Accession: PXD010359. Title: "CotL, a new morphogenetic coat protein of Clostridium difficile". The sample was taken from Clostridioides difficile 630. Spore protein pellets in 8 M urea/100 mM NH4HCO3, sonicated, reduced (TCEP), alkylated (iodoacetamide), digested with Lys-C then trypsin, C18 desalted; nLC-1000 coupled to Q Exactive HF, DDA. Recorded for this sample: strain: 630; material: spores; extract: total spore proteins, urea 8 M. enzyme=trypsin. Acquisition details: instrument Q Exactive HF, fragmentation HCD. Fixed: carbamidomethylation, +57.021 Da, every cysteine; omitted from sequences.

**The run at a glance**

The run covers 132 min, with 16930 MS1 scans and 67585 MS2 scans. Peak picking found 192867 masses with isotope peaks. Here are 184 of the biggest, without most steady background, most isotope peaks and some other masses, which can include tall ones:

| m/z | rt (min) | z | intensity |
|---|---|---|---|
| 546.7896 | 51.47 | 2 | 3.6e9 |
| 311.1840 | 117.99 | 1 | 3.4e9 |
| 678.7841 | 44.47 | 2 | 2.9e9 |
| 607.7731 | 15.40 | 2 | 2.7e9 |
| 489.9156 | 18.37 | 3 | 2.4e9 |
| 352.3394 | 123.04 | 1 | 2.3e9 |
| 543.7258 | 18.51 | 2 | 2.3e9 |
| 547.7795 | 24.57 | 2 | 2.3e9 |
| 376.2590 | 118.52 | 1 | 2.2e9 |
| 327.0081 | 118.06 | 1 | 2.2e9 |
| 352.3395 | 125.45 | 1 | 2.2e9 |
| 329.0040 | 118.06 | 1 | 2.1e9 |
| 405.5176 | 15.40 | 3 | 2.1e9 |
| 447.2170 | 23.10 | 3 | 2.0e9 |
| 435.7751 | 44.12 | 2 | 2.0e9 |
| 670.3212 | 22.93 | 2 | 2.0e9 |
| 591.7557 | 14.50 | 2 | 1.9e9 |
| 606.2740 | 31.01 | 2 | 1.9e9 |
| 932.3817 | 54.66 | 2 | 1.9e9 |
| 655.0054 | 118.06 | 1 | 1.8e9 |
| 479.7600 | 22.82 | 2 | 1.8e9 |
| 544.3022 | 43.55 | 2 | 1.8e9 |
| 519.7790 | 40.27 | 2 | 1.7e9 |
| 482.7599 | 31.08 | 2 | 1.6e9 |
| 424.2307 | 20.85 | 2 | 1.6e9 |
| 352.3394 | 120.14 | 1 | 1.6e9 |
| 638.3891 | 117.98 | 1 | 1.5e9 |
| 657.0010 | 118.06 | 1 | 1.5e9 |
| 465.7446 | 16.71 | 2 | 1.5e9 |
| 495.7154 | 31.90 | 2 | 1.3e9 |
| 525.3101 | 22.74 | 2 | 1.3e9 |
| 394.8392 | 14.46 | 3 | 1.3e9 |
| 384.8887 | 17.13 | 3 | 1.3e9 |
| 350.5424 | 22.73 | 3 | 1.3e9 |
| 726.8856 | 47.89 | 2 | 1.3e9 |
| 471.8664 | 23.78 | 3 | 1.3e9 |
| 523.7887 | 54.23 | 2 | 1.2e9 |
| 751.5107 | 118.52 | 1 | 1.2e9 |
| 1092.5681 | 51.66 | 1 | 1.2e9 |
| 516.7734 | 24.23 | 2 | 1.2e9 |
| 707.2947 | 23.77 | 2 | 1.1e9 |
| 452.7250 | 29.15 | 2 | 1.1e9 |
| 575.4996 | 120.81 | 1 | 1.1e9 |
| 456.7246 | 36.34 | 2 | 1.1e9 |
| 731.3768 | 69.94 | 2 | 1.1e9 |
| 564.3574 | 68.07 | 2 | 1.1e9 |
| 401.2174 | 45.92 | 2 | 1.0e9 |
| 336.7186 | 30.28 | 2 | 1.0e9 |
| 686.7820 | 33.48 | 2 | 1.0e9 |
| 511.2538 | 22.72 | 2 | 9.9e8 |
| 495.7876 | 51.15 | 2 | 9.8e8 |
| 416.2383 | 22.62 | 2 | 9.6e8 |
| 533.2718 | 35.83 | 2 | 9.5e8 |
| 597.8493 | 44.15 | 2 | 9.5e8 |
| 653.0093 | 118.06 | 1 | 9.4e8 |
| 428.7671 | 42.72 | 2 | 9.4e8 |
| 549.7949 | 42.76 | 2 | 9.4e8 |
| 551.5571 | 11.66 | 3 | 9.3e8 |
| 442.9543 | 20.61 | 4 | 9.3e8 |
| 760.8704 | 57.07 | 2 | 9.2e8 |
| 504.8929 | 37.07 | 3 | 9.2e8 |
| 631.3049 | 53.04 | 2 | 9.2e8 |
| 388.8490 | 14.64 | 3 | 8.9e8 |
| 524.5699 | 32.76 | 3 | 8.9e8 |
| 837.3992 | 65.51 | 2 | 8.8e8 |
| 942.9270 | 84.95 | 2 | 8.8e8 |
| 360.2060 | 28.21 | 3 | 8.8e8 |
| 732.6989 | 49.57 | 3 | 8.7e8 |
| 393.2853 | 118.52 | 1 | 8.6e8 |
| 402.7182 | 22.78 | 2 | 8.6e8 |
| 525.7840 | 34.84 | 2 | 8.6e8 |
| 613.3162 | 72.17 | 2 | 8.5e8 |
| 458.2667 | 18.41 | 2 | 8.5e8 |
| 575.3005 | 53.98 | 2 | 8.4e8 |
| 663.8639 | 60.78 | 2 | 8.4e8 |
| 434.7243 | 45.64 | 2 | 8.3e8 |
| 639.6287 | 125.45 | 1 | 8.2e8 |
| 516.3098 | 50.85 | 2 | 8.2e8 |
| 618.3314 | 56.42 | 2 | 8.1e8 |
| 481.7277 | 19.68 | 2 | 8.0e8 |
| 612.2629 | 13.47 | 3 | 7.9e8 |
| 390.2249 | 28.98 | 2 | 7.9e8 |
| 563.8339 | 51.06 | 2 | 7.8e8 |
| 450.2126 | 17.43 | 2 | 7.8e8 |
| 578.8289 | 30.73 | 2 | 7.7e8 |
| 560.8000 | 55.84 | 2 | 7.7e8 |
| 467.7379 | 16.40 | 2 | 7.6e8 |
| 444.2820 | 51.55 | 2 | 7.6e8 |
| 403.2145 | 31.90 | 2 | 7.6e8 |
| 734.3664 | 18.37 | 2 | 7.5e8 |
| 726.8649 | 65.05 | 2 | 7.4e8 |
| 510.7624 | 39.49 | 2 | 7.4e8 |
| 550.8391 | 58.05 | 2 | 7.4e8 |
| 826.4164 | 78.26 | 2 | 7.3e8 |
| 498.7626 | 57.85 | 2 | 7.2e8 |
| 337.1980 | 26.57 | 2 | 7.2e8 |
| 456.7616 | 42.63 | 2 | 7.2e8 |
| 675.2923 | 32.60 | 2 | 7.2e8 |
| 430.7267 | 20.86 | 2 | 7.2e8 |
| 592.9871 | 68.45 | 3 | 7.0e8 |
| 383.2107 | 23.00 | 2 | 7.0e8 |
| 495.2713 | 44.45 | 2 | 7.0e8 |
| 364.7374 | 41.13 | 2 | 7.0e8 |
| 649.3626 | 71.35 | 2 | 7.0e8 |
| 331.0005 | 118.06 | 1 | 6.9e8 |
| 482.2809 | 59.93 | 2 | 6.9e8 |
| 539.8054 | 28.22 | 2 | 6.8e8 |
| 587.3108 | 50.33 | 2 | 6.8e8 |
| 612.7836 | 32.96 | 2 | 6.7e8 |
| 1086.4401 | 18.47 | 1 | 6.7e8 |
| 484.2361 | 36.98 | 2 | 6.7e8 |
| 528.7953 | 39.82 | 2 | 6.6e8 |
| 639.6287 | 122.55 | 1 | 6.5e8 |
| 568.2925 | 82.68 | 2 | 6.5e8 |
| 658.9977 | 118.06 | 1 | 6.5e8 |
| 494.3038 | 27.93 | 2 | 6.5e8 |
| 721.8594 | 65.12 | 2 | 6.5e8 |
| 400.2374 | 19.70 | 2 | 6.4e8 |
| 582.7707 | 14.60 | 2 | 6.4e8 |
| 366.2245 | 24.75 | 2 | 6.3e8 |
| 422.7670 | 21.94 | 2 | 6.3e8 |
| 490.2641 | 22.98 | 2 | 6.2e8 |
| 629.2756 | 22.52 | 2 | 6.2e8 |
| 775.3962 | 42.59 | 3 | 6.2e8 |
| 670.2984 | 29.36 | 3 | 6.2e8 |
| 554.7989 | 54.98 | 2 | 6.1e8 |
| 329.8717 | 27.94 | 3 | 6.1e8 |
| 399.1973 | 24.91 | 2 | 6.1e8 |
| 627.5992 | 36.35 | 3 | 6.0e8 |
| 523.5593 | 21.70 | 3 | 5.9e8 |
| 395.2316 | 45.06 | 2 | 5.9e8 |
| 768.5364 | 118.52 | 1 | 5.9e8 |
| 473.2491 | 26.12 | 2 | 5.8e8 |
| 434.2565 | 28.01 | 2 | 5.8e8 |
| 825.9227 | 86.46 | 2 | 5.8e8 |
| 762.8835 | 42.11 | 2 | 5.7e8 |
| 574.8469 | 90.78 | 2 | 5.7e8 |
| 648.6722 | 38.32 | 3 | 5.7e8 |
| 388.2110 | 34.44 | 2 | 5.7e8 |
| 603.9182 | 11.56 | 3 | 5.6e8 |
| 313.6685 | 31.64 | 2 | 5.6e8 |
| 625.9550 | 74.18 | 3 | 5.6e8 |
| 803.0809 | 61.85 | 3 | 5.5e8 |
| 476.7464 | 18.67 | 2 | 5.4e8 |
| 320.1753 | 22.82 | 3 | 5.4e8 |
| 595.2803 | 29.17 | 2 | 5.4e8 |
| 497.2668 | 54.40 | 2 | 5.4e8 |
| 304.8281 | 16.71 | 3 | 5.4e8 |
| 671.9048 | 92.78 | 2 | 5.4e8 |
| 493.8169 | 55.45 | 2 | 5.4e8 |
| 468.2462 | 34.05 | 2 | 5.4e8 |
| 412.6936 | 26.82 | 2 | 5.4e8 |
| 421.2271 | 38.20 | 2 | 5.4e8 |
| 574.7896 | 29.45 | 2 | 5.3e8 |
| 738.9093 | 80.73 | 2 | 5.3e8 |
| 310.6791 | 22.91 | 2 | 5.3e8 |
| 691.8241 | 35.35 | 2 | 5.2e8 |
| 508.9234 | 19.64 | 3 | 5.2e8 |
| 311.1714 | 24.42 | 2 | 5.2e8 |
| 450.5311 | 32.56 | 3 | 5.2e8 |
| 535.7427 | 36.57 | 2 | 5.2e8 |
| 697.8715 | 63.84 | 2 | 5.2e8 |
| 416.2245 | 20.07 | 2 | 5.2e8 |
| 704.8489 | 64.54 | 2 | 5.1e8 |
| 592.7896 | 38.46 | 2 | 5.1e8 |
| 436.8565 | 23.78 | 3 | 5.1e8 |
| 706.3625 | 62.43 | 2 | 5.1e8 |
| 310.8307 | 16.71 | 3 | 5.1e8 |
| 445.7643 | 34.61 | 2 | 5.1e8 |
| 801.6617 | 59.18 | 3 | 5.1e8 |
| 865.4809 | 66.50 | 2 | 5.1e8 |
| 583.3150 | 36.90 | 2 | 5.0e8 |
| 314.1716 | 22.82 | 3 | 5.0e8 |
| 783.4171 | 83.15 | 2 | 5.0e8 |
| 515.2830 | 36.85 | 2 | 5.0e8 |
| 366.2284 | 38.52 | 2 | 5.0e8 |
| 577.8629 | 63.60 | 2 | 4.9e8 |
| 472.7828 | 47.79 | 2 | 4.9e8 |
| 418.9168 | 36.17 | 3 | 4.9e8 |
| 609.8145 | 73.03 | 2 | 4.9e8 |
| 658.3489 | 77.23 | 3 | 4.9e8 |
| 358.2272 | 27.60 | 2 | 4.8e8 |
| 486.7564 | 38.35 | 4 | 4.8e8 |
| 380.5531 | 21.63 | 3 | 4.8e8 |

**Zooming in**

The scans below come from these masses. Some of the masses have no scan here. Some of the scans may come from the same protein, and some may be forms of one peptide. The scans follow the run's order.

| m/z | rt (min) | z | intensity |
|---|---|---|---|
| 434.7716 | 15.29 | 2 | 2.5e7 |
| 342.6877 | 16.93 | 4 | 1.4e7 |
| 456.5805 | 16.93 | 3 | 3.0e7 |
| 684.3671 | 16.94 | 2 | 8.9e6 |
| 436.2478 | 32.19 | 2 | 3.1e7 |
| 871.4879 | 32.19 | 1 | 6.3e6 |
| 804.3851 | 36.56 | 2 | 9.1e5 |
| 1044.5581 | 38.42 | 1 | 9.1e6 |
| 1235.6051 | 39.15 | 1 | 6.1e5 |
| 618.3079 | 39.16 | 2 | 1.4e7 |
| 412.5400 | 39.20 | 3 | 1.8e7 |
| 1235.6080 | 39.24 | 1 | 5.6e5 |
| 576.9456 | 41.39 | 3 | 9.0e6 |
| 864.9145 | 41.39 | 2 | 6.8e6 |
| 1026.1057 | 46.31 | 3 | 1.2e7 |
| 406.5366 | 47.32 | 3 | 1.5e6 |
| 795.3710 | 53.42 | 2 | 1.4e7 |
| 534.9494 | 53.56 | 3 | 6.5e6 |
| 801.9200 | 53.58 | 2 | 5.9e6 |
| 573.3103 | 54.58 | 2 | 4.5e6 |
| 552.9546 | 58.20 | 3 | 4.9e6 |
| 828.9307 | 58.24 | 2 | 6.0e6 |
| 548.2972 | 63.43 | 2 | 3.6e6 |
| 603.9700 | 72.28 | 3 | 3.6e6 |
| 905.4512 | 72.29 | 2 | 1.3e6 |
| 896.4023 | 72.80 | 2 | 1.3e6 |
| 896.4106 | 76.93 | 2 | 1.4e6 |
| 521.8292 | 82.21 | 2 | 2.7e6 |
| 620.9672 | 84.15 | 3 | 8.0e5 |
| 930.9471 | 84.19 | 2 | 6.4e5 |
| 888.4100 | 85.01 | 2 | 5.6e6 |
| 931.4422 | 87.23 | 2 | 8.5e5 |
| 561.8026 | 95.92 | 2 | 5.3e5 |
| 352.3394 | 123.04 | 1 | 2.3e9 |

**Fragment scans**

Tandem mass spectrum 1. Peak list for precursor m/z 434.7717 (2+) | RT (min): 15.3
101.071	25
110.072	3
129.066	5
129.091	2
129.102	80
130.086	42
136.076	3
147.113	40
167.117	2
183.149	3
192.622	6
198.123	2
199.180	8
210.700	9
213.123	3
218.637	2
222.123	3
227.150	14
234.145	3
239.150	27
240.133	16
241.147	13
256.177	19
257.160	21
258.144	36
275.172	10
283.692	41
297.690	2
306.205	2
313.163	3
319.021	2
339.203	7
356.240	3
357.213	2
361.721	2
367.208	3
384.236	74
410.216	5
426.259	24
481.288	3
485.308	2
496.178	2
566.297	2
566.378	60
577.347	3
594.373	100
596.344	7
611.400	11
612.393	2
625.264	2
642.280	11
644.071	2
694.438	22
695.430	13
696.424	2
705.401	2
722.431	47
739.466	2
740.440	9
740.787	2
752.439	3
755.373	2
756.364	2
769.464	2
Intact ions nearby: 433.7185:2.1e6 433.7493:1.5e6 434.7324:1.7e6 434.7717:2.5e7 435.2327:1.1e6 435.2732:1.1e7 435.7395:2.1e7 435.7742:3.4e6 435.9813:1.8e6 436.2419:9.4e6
Match: VRQPLQK
Confidence in the match: 99%
Fragment assignments: 101.071 [imm(Q)], 129.102 [y1-H2O], 130.086 [y1-NH3], 147.113 [y1], 239.150 [b2-NH3], 241.147 [b4 2+], 256.177 [b2], 257.160 [y2-H2O], 258.144 [y2-NH3], 275.172 [y2], 297.690 [b5 2+], 339.203 [int QPL], 356.240 [a3], 361.721 [b6 2+], 367.208 [b3-NH3], 384.236 [b3], 426.259 [prec-NH3 2+], 481.288 [b4], 485.308 [y4], 566.378 [a5], 577.347 [b5-NH3], 594.373 [b5], 596.344 [y5-NH3], 694.438 [a6], 705.401 [b6-NH3], 722.431 [b6], 752.439 [y6-NH3], 769.464 [y6]

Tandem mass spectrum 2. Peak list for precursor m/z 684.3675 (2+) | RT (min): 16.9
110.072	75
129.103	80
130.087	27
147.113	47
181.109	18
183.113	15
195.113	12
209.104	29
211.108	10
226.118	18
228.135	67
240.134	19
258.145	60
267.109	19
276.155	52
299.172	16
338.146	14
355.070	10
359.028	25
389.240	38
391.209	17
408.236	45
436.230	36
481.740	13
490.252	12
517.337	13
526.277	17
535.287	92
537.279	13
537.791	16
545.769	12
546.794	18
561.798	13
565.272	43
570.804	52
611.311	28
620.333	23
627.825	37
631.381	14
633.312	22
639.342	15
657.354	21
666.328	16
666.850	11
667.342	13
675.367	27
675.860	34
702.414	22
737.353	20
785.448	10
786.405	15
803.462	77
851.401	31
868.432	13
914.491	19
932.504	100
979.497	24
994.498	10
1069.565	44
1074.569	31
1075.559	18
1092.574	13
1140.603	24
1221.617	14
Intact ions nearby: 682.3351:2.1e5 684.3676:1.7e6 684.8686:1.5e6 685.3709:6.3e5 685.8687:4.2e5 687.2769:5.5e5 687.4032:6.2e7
Match: LNAHETANKLEK
Confidence in the match: 99%
Fragment assignments: 110.072 [imm(H)], 129.103 [y1-H2O], 130.087 [y1-NH3], 147.113 [y1], 181.109 [int AH-CO], 209.104 [int AH], 211.108 [b2-NH3], 228.135 [b2], 258.145 [y2-H2O], 267.109 [int HE], 276.155 [y2], 299.172 [b3], 338.146 [int AHE], 389.240 [y3], 408.236 [a4], 436.230 [b4], 481.740 [b9-NH3 2+], 490.252 [b9 2+], 517.337 [y4], 526.277 [y9-H2O 2+], 535.287 [y9 2+], 537.279 [a5], 537.791 [b10-H2O 2+], 546.794 [b10 2+], 561.798 [y10-H2O 2+], 565.272 [b5], 570.804 [y10 2+], 611.311 [b11 2+], 627.825 [y11 2+], 631.381 [y5], 666.328 [b6], 675.367 [prec-H2O 2+], 675.860 [prec-NH3 2+], 702.414 [y6], 737.353 [b7], 785.448 [y7-H2O], 803.462 [y7], 851.401 [b8], 914.491 [y8-H2O], 932.504 [y8], 979.497 [b9], 1069.565 [y9], 1074.569 [b10-H2O], 1075.559 [b10-NH3], 1092.574 [b10], 1140.603 [y10], 1221.617 [b11]

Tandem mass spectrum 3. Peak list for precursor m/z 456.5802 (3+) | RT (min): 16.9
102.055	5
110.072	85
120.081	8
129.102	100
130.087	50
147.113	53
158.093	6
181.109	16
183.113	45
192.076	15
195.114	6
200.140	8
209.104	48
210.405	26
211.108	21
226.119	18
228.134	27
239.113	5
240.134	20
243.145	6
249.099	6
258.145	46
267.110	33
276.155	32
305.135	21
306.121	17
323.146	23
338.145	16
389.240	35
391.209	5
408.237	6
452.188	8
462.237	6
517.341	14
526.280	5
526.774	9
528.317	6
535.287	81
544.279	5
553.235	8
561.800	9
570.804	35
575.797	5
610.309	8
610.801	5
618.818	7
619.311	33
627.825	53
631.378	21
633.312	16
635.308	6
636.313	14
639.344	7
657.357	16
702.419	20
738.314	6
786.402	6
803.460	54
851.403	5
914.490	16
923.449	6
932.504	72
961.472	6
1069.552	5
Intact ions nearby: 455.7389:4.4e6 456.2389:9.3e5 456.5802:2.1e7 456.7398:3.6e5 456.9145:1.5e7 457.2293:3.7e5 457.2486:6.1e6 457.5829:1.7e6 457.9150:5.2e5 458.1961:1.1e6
Same neutral mass as scan 2, in a different charge state and at about the same time. Shared peaks include that scan's y5, y6, y7, y8, y9, y9 2+, y10 2+ and y11 2+.
Match: LNAHETANKLEK
Confidence in the match: 99%
Fragment assignments: 102.055 [imm(E)], 110.072 [imm(H)], 129.102 [y1-H2O], 130.087 [y1-NH3], 147.113 [y1], 181.109 [int AH-CO], 200.140 [a2], 209.104 [int AH], 211.108 [b2-NH3], 228.134 [b2], 239.113 [int HE-CO], 243.145 [int NK], 249.099 [int HE-H2O], 258.145 [y2-H2O], 267.110 [int HE], 276.155 [y2], 323.146 [int NAH], 338.145 [int AHE], 389.240 [y3], 452.188 [int NAHE], 517.341 [y4], 526.280 [y9-H2O 2+], 526.774 [y9-NH3 2+], 535.287 [y9 2+], 561.800 [y10-H2O 2+], 570.804 [y10 2+], 618.818 [y11-H2O 2+], 619.311 [y11-NH3 2+], 627.825 [y11 2+], 631.378 [y5], 702.419 [y6], 803.460 [y7], 851.403 [b8], 914.490 [y8-H2O], 932.504 [y8], 1069.552 [y9]

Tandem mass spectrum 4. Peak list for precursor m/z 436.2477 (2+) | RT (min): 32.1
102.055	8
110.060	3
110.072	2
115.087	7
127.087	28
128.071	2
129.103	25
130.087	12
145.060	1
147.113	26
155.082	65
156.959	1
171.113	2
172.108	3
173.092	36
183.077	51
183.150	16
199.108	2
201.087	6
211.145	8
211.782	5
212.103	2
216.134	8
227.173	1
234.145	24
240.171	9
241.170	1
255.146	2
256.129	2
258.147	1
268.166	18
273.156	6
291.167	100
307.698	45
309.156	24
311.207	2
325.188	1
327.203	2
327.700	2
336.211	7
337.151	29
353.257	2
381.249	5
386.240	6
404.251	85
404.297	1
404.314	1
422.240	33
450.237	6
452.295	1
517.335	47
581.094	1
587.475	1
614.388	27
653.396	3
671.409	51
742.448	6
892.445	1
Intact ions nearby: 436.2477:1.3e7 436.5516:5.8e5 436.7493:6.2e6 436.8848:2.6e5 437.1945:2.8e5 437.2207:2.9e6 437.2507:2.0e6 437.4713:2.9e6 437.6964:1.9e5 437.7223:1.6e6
Match: EAGPLLGSK
Confidence in the match: 99%
Fragment assignments: 102.055 [a1], 127.087 [int GP-CO], 129.103 [y1-H2O], 130.087 [y1-NH3], 145.060 [int GS], 147.113 [y1], 155.082 [int GP], 171.113 [int LG], 173.092 [a2], 183.077 [b2-H2O], 183.150 [int PL-CO], 201.087 [b2], 211.145 [int PL], 216.134 [y2-H2O], 234.145 [y2], 258.147 [int LGS], 268.166 [int GPL], 273.156 [y3-H2O], 291.167 [y3], 307.698 [y6 2+], 327.203 [y7-H2O 2+], 336.211 [y7 2+], 337.151 [b4-H2O], 381.249 [int GPLL], 386.240 [y4-H2O], 404.251 [y4], 450.237 [b5-H2O], 517.335 [y5], 614.388 [y6], 653.396 [y7-H2O], 671.409 [y7], 742.448 [y8]

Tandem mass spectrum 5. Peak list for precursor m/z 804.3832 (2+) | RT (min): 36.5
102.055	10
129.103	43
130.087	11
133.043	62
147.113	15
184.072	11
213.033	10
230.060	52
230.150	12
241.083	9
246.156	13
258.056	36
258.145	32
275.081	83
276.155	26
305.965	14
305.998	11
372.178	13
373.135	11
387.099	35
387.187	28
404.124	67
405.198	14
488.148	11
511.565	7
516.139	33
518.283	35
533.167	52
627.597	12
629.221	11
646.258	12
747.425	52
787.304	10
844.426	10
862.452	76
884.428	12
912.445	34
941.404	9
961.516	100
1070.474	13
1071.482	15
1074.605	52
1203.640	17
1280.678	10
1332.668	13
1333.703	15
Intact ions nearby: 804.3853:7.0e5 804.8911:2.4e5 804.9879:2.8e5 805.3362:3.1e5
Match: CNEELVDTKLEEK picked at isotope +1
Confidence in the match: 99%
Fragment assignments: 102.055 [imm(E)], 129.103 [y1-H2O], 130.087 [y1-NH3], 133.043 [a1], 147.113 [y1], 230.150 [int TK], 258.056 [b2-NH3], 258.145 [y2-H2O], 275.081 [b2], 276.155 [y2], 372.178 [int EEL], 373.135 [int NEE], 387.099 [b3-NH3], 387.187 [y3-H2O], 404.124 [b3], 405.198 [y3], 516.139 [b4-NH3], 518.283 [y4], 533.167 [b4], 629.221 [b5-NH3], 747.425 [y6], 862.452 [y7], 961.516 [y8], 1071.482 [b9-H2O], 1074.605 [y9], 1203.640 [y10]

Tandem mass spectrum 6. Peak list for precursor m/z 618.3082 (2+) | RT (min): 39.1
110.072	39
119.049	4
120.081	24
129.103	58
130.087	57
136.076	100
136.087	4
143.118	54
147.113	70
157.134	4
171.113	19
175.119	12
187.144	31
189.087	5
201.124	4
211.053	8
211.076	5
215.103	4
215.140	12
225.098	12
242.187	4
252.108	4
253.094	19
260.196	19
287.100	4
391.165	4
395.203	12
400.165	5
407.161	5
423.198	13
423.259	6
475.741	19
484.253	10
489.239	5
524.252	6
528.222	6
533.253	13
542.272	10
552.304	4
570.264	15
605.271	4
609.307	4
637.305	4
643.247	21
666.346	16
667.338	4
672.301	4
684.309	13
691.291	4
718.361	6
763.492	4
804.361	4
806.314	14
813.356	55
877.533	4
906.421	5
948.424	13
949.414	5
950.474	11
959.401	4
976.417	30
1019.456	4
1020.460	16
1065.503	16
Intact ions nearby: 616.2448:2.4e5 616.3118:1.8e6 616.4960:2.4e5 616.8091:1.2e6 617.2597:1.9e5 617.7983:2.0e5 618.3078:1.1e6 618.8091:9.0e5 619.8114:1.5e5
Match: AVDHFNEYIK
Confidence in the match: 99%
Fragment assignments: 110.072 [imm(H)], 120.081 [imm(F)], 129.103 [y1-H2O], 130.087 [y1-NH3], 136.076 [imm(Y)], 143.118 [a2], 147.113 [y1], 171.113 [b2], 215.103 [int VD], 225.098 [int DH-CO], 242.187 [y2-H2O], 253.094 [int DH], 260.196 [y2], 391.165 [int FNE], 395.203 [a4], 400.165 [int DHF], 423.198 [b4], 423.259 [y3], 475.741 [y7 2+], 524.252 [y8-H2O 2+], 528.222 [int HFNE], 533.253 [y8 2+], 542.272 [a5], 552.304 [y4], 570.264 [b5], 609.307 [prec-H2O 2+], 666.346 [y5], 684.309 [b6], 813.356 [b7], 948.424 [a8], 950.474 [y7], 959.401 [b8-NH3], 976.417 [b8], 1065.503 [y8]

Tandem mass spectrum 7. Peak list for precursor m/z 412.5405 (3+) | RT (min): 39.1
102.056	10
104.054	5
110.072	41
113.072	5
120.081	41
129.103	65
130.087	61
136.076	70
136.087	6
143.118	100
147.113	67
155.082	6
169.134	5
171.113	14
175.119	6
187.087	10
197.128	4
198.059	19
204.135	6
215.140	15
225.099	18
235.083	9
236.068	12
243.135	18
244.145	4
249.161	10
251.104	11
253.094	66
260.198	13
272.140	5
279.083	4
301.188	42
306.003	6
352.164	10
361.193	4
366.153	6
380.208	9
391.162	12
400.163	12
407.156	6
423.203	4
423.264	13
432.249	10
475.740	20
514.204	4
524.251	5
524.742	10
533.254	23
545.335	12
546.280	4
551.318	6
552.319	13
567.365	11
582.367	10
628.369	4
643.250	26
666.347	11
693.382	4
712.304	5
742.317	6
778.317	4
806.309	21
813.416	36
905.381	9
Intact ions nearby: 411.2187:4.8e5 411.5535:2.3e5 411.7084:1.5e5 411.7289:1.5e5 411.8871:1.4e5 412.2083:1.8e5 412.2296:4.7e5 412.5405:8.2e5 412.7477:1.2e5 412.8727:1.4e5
Same neutral mass as scan 6, in a different charge state and at about the same time. Recurring here: scan 6's b2, b4, y1, y2, y3, y5, y7 2+ and y8 2+.
Match: AVDHFNEYIK
Confidence in the match: 99%
Fragment assignments: 102.056 [imm(E)], 110.072 [imm(H)], 120.081 [imm(F)], 129.103 [y1-H2O], 130.087 [y1-NH3], 136.076 [imm(Y)], 143.118 [a2], 147.113 [y1], 171.113 [b2], 225.099 [int DH-CO], 253.094 [int DH], 260.198 [y2], 352.164 [int VDH], 391.162 [int FNE], 400.163 [int DHF], 407.156 [int NEY], 423.203 [b4], 423.264 [y3], 475.740 [y7 2+], 514.204 [int DHFN], 524.251 [y8-H2O 2+], 524.742 [y8-NH3 2+], 533.254 [y8 2+], 666.347 [y5], 813.416 [y6]

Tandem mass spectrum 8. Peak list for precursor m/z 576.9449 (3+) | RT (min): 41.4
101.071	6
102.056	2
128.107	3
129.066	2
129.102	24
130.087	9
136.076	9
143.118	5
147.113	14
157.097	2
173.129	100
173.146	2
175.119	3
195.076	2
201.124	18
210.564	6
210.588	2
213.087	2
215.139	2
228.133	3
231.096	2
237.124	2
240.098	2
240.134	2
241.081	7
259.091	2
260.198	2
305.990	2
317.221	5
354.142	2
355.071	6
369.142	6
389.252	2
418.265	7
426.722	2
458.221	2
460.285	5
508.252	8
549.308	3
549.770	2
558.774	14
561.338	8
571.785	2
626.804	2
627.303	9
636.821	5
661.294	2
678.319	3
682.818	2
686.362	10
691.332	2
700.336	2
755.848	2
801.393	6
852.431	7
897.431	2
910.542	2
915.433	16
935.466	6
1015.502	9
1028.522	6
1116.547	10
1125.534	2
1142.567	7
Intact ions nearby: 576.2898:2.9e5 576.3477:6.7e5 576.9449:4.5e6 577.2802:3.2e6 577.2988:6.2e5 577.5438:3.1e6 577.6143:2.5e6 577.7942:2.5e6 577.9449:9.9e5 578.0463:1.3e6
Match: SLEEQNLNDHMTGIK
Confidence in the match: 99%
Fragment assignments: 101.071 [imm(Q)], 102.056 [imm(E)], 129.102 [y1-H2O], 130.087 [y1-NH3], 147.113 [y1], 173.129 [a2], 201.124 [b2], 228.133 [int NL], 231.096 [int EE-CO], 241.081 [int EE-H2O], 259.091 [int EE], 260.198 [y2], 317.221 [y3], 418.265 [y4], 458.221 [y8 2+], 549.308 [y5], 571.785 [y10 2+], 626.804 [y11-H2O 2+], 627.303 [y11-NH3 2+], 686.362 [y6], 691.332 [y12-H2O 2+], 700.336 [y12 2+], 755.848 [y13-H2O 2+], 801.393 [y7], 897.431 [y8-H2O], 915.433 [y8], 1028.522 [y9], 1125.534 [y10-NH3], 1142.567 [y10]

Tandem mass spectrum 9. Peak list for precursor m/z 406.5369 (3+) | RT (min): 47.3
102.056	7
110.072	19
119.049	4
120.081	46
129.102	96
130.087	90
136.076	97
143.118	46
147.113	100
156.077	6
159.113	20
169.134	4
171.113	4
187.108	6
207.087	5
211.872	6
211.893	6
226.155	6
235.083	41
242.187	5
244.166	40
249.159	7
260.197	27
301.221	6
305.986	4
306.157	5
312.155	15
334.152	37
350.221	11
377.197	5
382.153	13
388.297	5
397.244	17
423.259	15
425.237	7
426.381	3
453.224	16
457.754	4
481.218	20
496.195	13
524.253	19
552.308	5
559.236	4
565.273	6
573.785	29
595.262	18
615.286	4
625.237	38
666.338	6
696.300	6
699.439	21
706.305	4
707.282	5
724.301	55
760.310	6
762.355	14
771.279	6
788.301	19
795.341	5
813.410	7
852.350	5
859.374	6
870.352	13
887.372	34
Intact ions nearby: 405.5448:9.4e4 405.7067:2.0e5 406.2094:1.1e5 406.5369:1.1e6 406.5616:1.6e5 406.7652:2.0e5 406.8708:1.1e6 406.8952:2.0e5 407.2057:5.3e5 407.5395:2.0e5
Against scan 7, this peptide measures about 18.01 Da lighter. Recurring here: scan 7's b2, y1, y2, y3, y5 and y6. Shifted by that mass, divided by the ion's charge: scan 7's y8 2+ to 524.253.
Match: AVD(-h2o)HFNEYIK
Confidence in the match: 85%
Fragment assignments: 102.056 [imm(E)], 110.072 [imm(H)], 120.081 [imm(F)], 129.102 [y1-H2O], 130.087 [y1-NH3], 136.076 [imm(Y)], 143.118 [a2], 147.113 [y1], 171.113 [b2], 207.087 [int D(-h2o)H-CO], 235.083 [int D(-h2o)H], 242.187 [y2-H2O], 260.197 [y2], 334.152 [int VD(-h2o)H], 382.153 [int D(-h2o)HF], 423.259 [y3], 481.218 [int VD(-h2o)HF], 496.195 [int D(-h2o)HFN], 524.253 [y8 2+], 552.308 [y4], 565.273 [y9-NH3 2+], 573.785 [y9 2+], 666.338 [y5], 795.341 [b7], 813.410 [y6]

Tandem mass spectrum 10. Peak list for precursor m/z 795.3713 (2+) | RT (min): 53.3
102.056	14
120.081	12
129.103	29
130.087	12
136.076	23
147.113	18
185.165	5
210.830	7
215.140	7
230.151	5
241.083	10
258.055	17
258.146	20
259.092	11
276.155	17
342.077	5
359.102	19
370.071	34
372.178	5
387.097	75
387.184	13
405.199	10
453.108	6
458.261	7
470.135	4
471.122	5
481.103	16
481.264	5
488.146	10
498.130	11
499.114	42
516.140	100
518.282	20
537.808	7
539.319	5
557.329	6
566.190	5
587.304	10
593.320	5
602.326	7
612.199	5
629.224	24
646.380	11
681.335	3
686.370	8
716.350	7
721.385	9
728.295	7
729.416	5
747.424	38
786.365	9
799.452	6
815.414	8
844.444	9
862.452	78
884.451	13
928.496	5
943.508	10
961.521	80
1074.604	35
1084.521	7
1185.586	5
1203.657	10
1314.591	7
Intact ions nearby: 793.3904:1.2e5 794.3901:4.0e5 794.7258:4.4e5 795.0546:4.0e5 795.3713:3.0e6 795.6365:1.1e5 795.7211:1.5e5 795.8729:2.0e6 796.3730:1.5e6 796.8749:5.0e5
Match: CN(-nh3)EELVDTKLEEK
Confidence in the match: 75%
Fragment assignments: 102.056 [imm(E)], 129.103 [y1-H2O], 130.087 [y1-NH3], 147.113 [y1], 230.151 [int TK], 241.083 [int EE-H2O], 258.055 [b2], 258.146 [y2-H2O], 259.092 [int EE], 276.155 [y2], 359.102 [a3], 370.071 [b3-NH3], 372.178 [int EEL], 387.097 [b3], 387.184 [y3-H2O], 405.199 [y3], 458.261 [int DTKL], 481.264 [y8 2+], 488.146 [a4], 498.130 [b4-H2O], 499.114 [b4-NH3], 516.140 [b4], 518.282 [y4], 537.808 [y9 2+], 593.320 [y10-H2O 2+], 602.326 [y10 2+], 612.199 [b5-NH3], 629.224 [b5], 646.380 [y5], 728.295 [b6], 729.416 [y6-H2O], 747.424 [y6], 786.365 [prec-H2O 2+], 844.444 [y7-H2O], 862.452 [y7], 943.508 [y8-H2O], 961.521 [y8], 1074.604 [y9], 1203.657 [y10], 1314.591 [b11]

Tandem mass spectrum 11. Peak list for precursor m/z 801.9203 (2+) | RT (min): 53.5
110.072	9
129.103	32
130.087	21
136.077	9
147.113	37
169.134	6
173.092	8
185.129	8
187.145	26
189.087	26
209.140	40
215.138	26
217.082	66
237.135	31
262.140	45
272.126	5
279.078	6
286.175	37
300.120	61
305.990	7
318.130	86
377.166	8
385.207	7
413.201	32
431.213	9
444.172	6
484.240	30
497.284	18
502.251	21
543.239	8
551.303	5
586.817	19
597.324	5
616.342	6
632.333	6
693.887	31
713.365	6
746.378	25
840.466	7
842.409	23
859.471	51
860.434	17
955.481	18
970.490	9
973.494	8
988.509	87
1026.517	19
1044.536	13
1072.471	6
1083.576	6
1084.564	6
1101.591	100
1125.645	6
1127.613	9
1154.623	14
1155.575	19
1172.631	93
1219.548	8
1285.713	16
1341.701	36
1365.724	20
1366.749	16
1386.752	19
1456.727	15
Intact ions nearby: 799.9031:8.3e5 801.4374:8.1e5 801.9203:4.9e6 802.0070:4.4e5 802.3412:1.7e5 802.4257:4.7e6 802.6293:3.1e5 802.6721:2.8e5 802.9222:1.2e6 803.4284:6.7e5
Match: SETLALEINRVDDK
Confidence in the match: 99%
Fragment assignments: 129.103 [y1-H2O], 130.087 [y1-NH3], 147.113 [y1], 185.129 [int LA], 187.145 [int TL-CO], 189.087 [a2], 215.138 [int TL], 217.082 [b2], 262.140 [y2], 286.175 [int TLA], 300.120 [b3-H2O], 318.130 [b3], 377.166 [y3], 413.201 [b4-H2O], 431.213 [b4], 484.240 [b5-H2O], 502.251 [b5], 551.303 [y9 2+], 586.817 [y10 2+], 597.324 [b6-H2O], 632.333 [y5], 693.887 [y12 2+], 746.378 [y6], 859.471 [y7], 970.490 [y8-H2O], 988.509 [y8], 1083.576 [y9-H2O], 1084.564 [y9-NH3], 1101.591 [y9], 1127.613 [b10], 1154.623 [y10-H2O], 1172.631 [y10], 1285.713 [y11], 1341.701 [b12], 1386.752 [y12], 1456.727 [b13]

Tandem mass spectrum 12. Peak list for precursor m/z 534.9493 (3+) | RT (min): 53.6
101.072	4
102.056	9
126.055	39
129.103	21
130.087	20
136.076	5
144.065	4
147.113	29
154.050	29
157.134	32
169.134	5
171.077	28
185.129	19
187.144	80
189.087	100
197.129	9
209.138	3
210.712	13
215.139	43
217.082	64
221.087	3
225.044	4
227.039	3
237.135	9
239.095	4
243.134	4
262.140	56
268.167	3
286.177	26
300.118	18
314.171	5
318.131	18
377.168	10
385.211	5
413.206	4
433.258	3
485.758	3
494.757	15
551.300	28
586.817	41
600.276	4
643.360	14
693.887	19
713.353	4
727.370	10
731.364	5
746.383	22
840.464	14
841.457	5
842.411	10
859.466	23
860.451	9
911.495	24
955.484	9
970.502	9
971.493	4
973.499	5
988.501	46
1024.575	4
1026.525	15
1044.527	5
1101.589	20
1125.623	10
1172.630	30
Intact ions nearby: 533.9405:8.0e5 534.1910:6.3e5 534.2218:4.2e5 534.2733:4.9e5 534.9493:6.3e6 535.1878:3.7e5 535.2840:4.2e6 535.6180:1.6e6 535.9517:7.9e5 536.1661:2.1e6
The same neutral mass as scan 11, at another charge and at about the same time. The peaks in common include that scan's y6, y7, y8, y9, y9 2+, y10, y10 2+ and y12 2+.
Match: SETLALEINRVDDK
Confidence in the match: 99%
Fragment assignments: 102.056 [imm(E)], 129.103 [y1-H2O], 130.087 [y1-NH3], 147.113 [y1], 157.134 [int LA-CO], 185.129 [int LA], 187.144 [int TL-CO], 189.087 [y3 2+], 197.129 [int TL-H2O], 215.139 [int TL], 217.082 [b2], 243.134 [int LE], 262.140 [y2], 268.167 [int TLA-H2O], 286.177 [int TLA], 300.118 [b3-H2O], 314.171 [int ALE], 318.131 [b3], 377.168 [y3], 413.206 [b4-H2O], 485.758 [y8-H2O 2+], 494.757 [y8 2+], 551.300 [y9 2+], 586.817 [y10 2+], 643.360 [y11 2+], 693.887 [y12 2+], 746.383 [y6], 841.457 [y7-H2O], 859.466 [y7], 970.502 [y8-H2O], 988.501 [y8], 1101.589 [y9], 1172.630 [y10]

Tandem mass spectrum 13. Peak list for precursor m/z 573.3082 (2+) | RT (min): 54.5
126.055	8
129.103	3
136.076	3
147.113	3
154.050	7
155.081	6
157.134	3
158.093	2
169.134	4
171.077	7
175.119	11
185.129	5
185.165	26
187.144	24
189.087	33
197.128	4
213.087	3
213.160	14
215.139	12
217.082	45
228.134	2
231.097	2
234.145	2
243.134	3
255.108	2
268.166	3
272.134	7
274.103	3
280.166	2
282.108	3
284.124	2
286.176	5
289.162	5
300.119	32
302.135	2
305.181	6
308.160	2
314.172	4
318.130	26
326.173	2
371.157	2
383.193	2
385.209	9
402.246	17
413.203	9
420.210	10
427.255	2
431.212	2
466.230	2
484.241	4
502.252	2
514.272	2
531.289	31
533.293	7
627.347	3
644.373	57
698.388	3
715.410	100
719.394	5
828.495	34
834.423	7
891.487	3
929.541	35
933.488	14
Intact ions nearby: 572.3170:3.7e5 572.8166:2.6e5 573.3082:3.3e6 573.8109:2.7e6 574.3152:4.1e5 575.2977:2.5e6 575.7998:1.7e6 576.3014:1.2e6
Relative to scan 11, the neutral mass is about 457.22 Da lighter. Shared peaks include scan 11's b2, b3, b4 and b5. Shifted by that mass: that scan's y6 to 289.162 (y2 here), y7 to 402.246 (y3 here), y8 to 531.289 (y4 here), y9 to 644.373 (y5 here), y10 to 715.410 (y6 here).
Match: SETLALEINR
Confidence in the match: 90%
Fragment assignments: 157.134 [int LA-CO], 158.093 [y1-NH3], 175.119 [y1], 185.129 [int LA], 187.144 [int TL-CO], 189.087 [a2], 197.128 [int TL-H2O], 213.087 [int ET-H2O], 215.139 [int TL], 217.082 [b2], 228.134 [int IN], 231.097 [int ET], 243.134 [int LE], 268.166 [int TLA-H2O], 272.134 [y2-NH3], 286.176 [int TLA], 289.162 [y2], 300.119 [b3-H2O], 314.172 [int ALE], 318.130 [b3], 402.246 [y3], 413.203 [b4-H2O], 427.255 [int LALE], 431.212 [b4], 484.241 [b5-H2O], 502.252 [b5], 531.289 [y4], 627.347 [y5-NH3], 644.373 [y5], 698.388 [y6-NH3], 715.410 [y6], 828.495 [y7], 929.541 [y8]

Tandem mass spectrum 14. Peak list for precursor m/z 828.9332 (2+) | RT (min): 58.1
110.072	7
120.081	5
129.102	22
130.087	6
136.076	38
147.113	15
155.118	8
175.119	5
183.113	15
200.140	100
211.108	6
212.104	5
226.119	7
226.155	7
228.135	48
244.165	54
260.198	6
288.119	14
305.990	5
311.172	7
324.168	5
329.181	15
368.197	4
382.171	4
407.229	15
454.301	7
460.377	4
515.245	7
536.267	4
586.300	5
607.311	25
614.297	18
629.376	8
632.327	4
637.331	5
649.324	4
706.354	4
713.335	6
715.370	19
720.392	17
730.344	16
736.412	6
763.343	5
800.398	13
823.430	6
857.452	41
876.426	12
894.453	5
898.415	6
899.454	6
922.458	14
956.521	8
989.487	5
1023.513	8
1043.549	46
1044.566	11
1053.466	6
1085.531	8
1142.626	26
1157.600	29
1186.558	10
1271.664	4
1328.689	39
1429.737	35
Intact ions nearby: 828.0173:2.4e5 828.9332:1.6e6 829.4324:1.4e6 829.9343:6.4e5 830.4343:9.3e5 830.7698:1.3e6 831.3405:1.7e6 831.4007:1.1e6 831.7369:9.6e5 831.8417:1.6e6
Match: NLTGEVSVHLAEYPK
Confidence in the match: 99%
Fragment assignments: 110.072 [imm(H)], 129.102 [y1-H2O], 130.087 [y1-NH3], 136.076 [imm(Y)], 147.113 [y1], 200.140 [a2], 211.108 [b2-NH3], 226.155 [y2-H2O], 228.135 [b2], 244.165 [y2], 288.119 [int TGE], 311.172 [b3-H2O], 324.168 [int SVH], 329.181 [b3], 368.197 [b4-H2O], 407.229 [y3], 515.245 [b5], 536.267 [y4], 607.311 [y5], 715.370 [y13 2+], 720.392 [y6], 857.452 [y7], 956.521 [y8], 1043.549 [y9], 1142.626 [y10], 1271.664 [y11], 1328.689 [y12], 1429.737 [y13]

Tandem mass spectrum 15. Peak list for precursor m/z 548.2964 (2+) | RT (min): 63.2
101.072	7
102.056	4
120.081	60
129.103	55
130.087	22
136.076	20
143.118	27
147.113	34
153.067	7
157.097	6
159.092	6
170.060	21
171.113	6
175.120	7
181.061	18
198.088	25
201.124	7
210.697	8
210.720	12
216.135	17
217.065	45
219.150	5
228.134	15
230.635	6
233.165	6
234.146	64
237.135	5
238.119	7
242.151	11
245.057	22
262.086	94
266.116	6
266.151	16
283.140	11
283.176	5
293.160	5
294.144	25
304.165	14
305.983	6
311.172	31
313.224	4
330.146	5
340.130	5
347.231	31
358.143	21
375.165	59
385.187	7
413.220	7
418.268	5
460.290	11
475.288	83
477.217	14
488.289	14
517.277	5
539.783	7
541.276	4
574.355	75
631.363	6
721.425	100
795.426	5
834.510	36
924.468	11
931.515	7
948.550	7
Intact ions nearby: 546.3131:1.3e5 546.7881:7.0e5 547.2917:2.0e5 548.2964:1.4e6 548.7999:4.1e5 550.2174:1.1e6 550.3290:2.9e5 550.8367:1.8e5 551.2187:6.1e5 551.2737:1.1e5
Match: M(ox)NLFVGALSK
Confidence in the match: 99%
Fragment assignments: 120.081 [imm(F)], 129.103 [y1-H2O], 130.087 [y1-NH3], 147.113 [y1], 157.097 [int VG], 198.088 [b2-CH4SO], 201.124 [int LS], 216.135 [y2-H2O], 228.134 [int NL], 234.146 [y2], 242.151 [int GAL], 245.057 [b2-NH3], 262.086 [b2], 304.165 [int FVG], 311.172 [b3-CH4SO], 347.231 [y3], 358.143 [b3-NH3], 375.165 [b3], 418.268 [y4], 475.288 [y5], 539.783 [prec-NH3 2+], 574.355 [y6], 721.425 [y7], 834.510 [y8], 931.515 [y9-NH3], 948.550 [y9]

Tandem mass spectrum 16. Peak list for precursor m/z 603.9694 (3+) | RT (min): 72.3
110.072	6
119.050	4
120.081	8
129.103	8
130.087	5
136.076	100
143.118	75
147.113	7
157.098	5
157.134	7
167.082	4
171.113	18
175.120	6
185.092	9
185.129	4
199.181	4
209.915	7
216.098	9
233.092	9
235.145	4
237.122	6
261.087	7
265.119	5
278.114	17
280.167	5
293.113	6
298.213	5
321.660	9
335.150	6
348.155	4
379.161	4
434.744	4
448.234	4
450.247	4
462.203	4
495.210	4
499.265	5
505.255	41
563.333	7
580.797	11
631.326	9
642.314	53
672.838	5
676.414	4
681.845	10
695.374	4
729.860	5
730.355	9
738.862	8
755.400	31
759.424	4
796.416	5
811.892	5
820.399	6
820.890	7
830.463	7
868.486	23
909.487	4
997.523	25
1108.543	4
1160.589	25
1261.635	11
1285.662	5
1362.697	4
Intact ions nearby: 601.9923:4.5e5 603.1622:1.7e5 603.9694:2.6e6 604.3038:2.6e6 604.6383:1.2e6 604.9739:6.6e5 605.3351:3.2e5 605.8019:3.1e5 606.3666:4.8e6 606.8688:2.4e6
Match: AVYNTTYELLHGLCR
Confidence in the match: 99%
Fragment assignments: 110.072 [imm(H)], 136.076 [imm(Y)], 143.118 [a2], 171.113 [b2], 175.120 [y1], 216.098 [int NT], 237.122 [int TY-CO], 265.119 [int TY], 278.114 [int YN], 293.113 [int YE], 321.660 [y5 2+], 335.150 [y2], 379.161 [int YNT], 434.744 [y7 2+], 448.234 [y3], 495.210 [int TTYE], 499.265 [y8 2+], 505.255 [y4], 580.797 [y9 2+], 631.326 [y10 2+], 642.314 [y5], 672.838 [b12-H2O 2+], 681.845 [b12 2+], 729.860 [b13-NH3 2+], 730.355 [y12-NH3 2+], 738.862 [y12 2+], 755.400 [y6], 811.892 [y13-NH3 2+], 820.399 [y13 2+], 868.486 [y7], 997.523 [y8], 1160.589 [y9], 1261.635 [y10], 1362.697 [y11]

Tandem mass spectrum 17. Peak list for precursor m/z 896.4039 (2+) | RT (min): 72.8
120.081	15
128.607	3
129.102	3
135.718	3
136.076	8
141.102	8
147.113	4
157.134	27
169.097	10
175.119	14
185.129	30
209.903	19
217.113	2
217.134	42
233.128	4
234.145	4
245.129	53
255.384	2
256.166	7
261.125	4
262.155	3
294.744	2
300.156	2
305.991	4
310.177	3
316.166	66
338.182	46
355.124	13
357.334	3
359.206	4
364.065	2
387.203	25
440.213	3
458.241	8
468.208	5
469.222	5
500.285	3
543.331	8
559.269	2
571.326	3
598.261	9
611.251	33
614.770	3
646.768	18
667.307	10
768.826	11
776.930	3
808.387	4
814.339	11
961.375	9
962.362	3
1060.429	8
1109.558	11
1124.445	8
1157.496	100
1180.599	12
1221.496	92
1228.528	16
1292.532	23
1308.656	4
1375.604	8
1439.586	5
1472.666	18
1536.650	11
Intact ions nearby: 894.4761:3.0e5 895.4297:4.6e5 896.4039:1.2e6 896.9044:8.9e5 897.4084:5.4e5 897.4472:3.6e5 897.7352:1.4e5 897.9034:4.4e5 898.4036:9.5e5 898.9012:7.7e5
Match: AIAPFAPYM(ox)SEEMYR
Confidence in the match: 99%
Fragment assignments: 120.081 [imm(F)], 136.076 [imm(Y)], 141.102 [int AP-CO], 157.134 [a2], 169.097 [int AP], 175.119 [y1], 185.129 [b2], 217.134 [int PF-CO], 233.128 [int PY-CO], 245.129 [int PF], 256.166 [b3], 261.125 [int PY], 316.166 [int APF], 338.182 [y2], 387.203 [int APFA], 469.222 [y3], 500.285 [b5], 543.331 [a6], 571.326 [b6], 598.261 [y4], 611.251 [y9 2+], 614.770 [y10-CH4SO 2+], 646.768 [y10 2+], 768.826 [y12 2+], 814.339 [y6], 961.375 [y7], 1124.445 [y8], 1157.496 [y9-CH4SO], 1221.496 [y9], 1228.528 [y10-CH4SO], 1292.532 [y10], 1375.604 [y11-CH4SO], 1439.586 [y11], 1536.650 [y12]

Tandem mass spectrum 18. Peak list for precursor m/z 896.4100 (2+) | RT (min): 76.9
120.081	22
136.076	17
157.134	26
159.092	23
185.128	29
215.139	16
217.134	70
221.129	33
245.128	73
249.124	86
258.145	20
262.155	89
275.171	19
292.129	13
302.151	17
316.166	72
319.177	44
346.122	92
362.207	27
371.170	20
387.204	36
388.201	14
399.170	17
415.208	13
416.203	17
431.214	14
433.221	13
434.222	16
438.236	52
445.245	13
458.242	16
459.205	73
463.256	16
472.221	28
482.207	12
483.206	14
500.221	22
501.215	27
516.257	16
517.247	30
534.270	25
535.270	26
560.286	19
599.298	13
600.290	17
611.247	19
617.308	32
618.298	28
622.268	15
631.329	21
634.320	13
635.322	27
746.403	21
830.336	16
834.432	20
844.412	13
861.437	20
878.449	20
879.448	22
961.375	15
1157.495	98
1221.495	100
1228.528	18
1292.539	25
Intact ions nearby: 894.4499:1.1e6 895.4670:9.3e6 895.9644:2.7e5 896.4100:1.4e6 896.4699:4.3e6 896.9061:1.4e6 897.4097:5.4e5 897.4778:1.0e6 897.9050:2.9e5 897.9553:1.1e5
The same precursor as scan 17, but 4 min later. A modification may sit on another residue here, which would move the fragments between the two sites. Recurring here: scan 17's b2, y7, y9, y9 2+ and y10.
Match: AIAPFAPYMSEEM(ox)YR
Confidence in the match: 90%
Fragment assignments: 120.081 [imm(F)], 136.076 [imm(Y)], 157.134 [a2], 185.128 [b2], 611.247 [y9 2+], 830.336 [y6], 961.375 [y7], 1157.495 [y9-CH4SO], 1221.495 [y9], 1228.528 [y10-CH4SO], 1292.539 [y10]

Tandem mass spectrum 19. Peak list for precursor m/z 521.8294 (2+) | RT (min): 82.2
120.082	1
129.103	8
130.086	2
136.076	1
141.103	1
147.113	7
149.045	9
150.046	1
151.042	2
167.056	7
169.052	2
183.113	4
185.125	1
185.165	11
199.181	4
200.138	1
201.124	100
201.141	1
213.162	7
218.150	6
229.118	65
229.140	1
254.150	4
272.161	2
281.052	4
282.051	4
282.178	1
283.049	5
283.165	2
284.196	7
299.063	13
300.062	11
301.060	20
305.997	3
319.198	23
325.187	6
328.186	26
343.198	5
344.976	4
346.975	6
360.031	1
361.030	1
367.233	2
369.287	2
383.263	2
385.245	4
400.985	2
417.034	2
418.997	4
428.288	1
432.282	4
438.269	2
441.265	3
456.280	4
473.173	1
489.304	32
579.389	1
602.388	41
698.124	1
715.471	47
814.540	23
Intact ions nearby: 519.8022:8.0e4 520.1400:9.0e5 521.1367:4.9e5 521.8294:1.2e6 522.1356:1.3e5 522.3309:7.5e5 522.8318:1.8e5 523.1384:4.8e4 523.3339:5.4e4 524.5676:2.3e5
Match: DLVLIGITAK
Confidence in the match: 99%
Fragment assignments: 129.103 [y1-H2O], 130.086 [y1-NH3], 147.113 [y1], 185.165 [int LV-CO], 200.138 [y2-H2O], 201.124 [a2], 213.162 [int LV], 218.150 [y2], 229.118 [b2], 254.150 [int GIT-H2O], 272.161 [int GIT], 284.196 [int LIG], 319.198 [y3], 328.186 [b3], 343.198 [int GITA], 383.263 [int VLIG], 385.245 [int IGIT], 432.282 [y4], 489.304 [y5], 602.388 [y6], 715.471 [y7], 814.540 [y8]

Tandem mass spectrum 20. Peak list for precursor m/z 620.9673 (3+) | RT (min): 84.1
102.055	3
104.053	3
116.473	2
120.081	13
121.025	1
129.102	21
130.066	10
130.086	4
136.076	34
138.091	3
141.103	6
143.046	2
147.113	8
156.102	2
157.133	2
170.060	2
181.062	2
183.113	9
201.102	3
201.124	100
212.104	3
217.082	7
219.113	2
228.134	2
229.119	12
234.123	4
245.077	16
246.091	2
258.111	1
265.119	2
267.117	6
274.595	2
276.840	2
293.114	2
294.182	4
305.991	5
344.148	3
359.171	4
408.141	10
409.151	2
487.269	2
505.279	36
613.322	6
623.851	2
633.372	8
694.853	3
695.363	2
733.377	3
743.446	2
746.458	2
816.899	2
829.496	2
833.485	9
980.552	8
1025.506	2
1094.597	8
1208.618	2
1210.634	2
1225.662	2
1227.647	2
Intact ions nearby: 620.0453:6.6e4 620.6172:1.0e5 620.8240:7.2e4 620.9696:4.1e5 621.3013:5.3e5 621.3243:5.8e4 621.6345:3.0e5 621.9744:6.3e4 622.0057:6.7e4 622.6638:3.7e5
Match: DLDEYMNFSLKPNFK
Confidence in the match: 99%
Fragment assignments: 102.055 [imm(E)], 104.053 [imm(M)], 120.081 [imm(F)], 129.102 [y1-H2O], 130.086 [y1-NH3], 136.076 [imm(Y)], 147.113 [y1], 201.124 [a2], 212.104 [int PN], 217.082 [int DE-CO], 229.119 [b2], 245.077 [int DE], 246.091 [int MN], 265.119 [int EY-CO], 293.114 [int EY], 294.182 [y2], 344.148 [b3], 359.171 [int PNF], 408.141 [int DEY], 487.269 [y4-H2O], 505.279 [y4], 613.322 [y10 2+], 633.372 [y5], 694.853 [y11 2+], 746.458 [y6], 816.899 [y13 2+], 833.485 [y7], 980.552 [y8], 1094.597 [y9], 1208.618 [y10-NH3], 1225.662 [y10]

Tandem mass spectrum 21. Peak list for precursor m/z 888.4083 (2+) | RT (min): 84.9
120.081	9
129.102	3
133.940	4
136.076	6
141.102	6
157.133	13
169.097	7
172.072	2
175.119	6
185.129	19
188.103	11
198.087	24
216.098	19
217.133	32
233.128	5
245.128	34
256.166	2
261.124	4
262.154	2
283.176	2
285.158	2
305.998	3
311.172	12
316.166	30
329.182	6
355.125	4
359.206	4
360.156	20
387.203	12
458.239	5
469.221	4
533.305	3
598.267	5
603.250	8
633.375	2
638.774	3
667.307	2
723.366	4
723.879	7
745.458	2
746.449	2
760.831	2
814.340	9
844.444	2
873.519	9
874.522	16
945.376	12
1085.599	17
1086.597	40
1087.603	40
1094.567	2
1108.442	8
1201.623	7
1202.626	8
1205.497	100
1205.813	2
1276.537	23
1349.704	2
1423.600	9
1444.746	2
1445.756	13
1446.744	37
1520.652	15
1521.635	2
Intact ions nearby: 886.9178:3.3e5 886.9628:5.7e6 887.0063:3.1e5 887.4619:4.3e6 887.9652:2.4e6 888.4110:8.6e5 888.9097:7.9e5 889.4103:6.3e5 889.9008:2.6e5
Against scan 17, the neutral mass is about 15.99 Da lighter. Recurring here: that scan's b2, b3, y1, y3, y4 and y6. Moved by the same mass, divided by the ion's charge: that scan's y7 to 945.376, y8 to 1108.442, y9 to 1205.497, y9 2+ to 603.250, y10 to 1276.537.
Match: AIAPFAPYMSEEMYR
Confidence in the match: 99%
Fragment assignments: 120.081 [imm(F)], 136.076 [imm(Y)], 157.133 [a2], 175.119 [y1], 185.129 [b2], 256.166 [b3], 316.166 [int APF], 387.203 [int APFA], 469.221 [y3], 598.267 [y4], 603.250 [y9 2+], 638.774 [y10 2+], 760.831 [y12 2+], 814.340 [y6], 945.376 [y7], 1108.442 [y8], 1205.497 [y9], 1276.537 [y10], 1423.600 [y11], 1520.652 [y12]

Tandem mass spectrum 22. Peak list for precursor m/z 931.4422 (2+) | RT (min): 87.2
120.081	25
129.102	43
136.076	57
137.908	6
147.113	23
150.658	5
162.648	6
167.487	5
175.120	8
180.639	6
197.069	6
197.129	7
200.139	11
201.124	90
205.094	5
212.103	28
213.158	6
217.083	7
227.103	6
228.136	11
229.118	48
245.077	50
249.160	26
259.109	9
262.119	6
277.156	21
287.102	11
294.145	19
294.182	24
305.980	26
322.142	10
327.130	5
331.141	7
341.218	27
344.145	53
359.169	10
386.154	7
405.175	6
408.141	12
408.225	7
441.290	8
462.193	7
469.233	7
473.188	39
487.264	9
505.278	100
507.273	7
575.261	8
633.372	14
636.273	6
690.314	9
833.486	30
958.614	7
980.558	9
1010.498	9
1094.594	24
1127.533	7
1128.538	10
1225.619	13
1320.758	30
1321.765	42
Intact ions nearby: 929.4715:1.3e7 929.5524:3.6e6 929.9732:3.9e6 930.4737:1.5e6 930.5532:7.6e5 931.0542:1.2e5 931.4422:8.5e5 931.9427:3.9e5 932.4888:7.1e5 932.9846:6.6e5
Match: DLDEYMNFSLKPNFK picked at isotope +1
Confidence in the match: 98%
Fragment assignments: 120.081 [imm(F)], 129.102 [y1-H2O], 136.076 [imm(Y)], 147.113 [y1], 201.124 [a2], 212.103 [int PN], 217.083 [int DE-CO], 229.118 [b2], 245.077 [int DE], 262.119 [int NF], 277.156 [y2-NH3], 294.182 [y2], 344.145 [b3], 359.169 [int PNF], 408.141 [int DEY], 408.225 [y3], 473.188 [b4], 487.264 [y4-H2O], 505.278 [y4], 633.372 [y5], 833.486 [y7], 980.558 [y8], 1094.594 [y9]

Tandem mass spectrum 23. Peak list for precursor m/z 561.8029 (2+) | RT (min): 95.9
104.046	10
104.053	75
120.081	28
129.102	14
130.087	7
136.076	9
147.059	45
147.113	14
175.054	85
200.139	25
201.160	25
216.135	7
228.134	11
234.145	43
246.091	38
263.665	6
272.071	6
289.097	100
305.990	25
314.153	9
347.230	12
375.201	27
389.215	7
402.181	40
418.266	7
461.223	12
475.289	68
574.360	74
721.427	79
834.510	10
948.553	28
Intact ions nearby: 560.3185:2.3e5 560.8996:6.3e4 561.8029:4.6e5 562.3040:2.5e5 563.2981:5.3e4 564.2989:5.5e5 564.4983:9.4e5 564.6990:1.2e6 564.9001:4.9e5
Compared with scan 15, this peptide measures about 27.01 Da heavier. Shared peaks include that scan's y2, y3, y4, y5, y6, y7, y8 and y9. Moved by the same mass: that scan's b2 to 289.097, b3 to 402.181.
Match: (carb)-MNLFVGALSK
Confidence in the match: 90%
Fragment assignments: 104.053 [imm(M)], 120.081 [imm(F)], 129.102 [y1-H2O], 130.087 [y1-NH3], 147.059 [a1], 147.113 [y1], 175.054 [b1], 200.139 [int NL-CO], 216.135 [y2-H2O], 228.134 [int NL], 234.145 [y2], 272.071 [b2-NH3], 289.097 [b2], 347.230 [y3], 375.201 [int NLF], 402.181 [b3], 418.266 [y4], 475.289 [y5], 574.360 [y6], 721.427 [y7], 834.510 [y8], 948.553 [y9]

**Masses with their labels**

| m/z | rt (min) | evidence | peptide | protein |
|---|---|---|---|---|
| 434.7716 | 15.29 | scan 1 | VRQPLQK | ileS |
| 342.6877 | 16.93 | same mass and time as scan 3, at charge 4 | LNAHETANKLEK | ileS |
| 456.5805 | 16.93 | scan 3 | LNAHETANKLEK | ileS |
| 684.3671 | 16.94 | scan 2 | LNAHETANKLEK | ileS |
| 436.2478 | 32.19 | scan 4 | EAGPLLGSK | ileS |
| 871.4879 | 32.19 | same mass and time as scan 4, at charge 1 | EAGPLLGSK | ileS |
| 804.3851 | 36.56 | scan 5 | CNEELVDTKLEEK picked at isotope +1 | ileS |
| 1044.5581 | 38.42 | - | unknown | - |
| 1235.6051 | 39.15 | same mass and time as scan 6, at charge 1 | AVDHFNEYIK | ileS |
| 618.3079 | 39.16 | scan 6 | AVDHFNEYIK | ileS |
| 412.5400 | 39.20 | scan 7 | AVDHFNEYIK | ileS |
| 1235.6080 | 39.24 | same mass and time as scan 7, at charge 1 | AVDHFNEYIK | ileS |
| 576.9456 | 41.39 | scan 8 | SLEEQNLNDHMTGIK | ileS |
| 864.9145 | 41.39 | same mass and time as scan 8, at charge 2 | SLEEQNLNDHMTGIK | ileS |
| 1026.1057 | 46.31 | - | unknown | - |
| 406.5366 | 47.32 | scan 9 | AVD(-h2o)HFNEYIK | ileS |
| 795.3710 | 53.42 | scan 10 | CN(-nh3)EELVDTKLEEK (uncertain) | ileS, if the peptide is right |
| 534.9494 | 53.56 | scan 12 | SETLALEINRVDDK | ileS |
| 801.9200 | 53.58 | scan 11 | SETLALEINRVDDK | ileS |
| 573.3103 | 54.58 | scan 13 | SETLALEINR | ileS |
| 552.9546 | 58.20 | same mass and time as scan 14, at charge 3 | NLTGEVSVHLAEYPK | ileS |
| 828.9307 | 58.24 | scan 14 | NLTGEVSVHLAEYPK | ileS |
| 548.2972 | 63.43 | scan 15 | M(ox)NLFVGALSK | ileS |
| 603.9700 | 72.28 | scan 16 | AVYNTTYELLHGLCR | ileS |
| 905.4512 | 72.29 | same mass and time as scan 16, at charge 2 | AVYNTTYELLHGLCR | ileS |
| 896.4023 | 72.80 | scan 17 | AIAPFAPYM(ox)SEEMYR | ileS |
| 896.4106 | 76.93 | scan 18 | AIAPFAPYMSEEM(ox)YR | ileS |
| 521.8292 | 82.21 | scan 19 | DLVLIGITAK | ileS |
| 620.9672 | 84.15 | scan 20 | DLDEYMNFSLKPNFK | ileS |
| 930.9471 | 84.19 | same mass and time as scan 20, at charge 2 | DLDEYMNFSLKPNFK | ileS |
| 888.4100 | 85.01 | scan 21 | AIAPFAPYMSEEMYR | ileS |
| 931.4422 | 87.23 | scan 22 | DLDEYMNFSLKPNFK picked at isotope +1 | ileS |
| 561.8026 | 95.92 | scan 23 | (carb)-MNLFVGALSK | ileS |
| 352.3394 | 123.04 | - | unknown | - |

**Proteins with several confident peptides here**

- Scans 1, 2, 3, 4, 5, 6, 7, 8, 9, 11, 12, 13, 14, 15, 16, 17, 18, 19, 20, 21, 22 and 23: 14 peptides of Isoleucine--tRNA ligase (ileS, Q182V2). These scans cover residues 740-797, 819-825, 857-902, 920-929 and 993-1031 of its 1035 residues. Scan 10 may belong here too.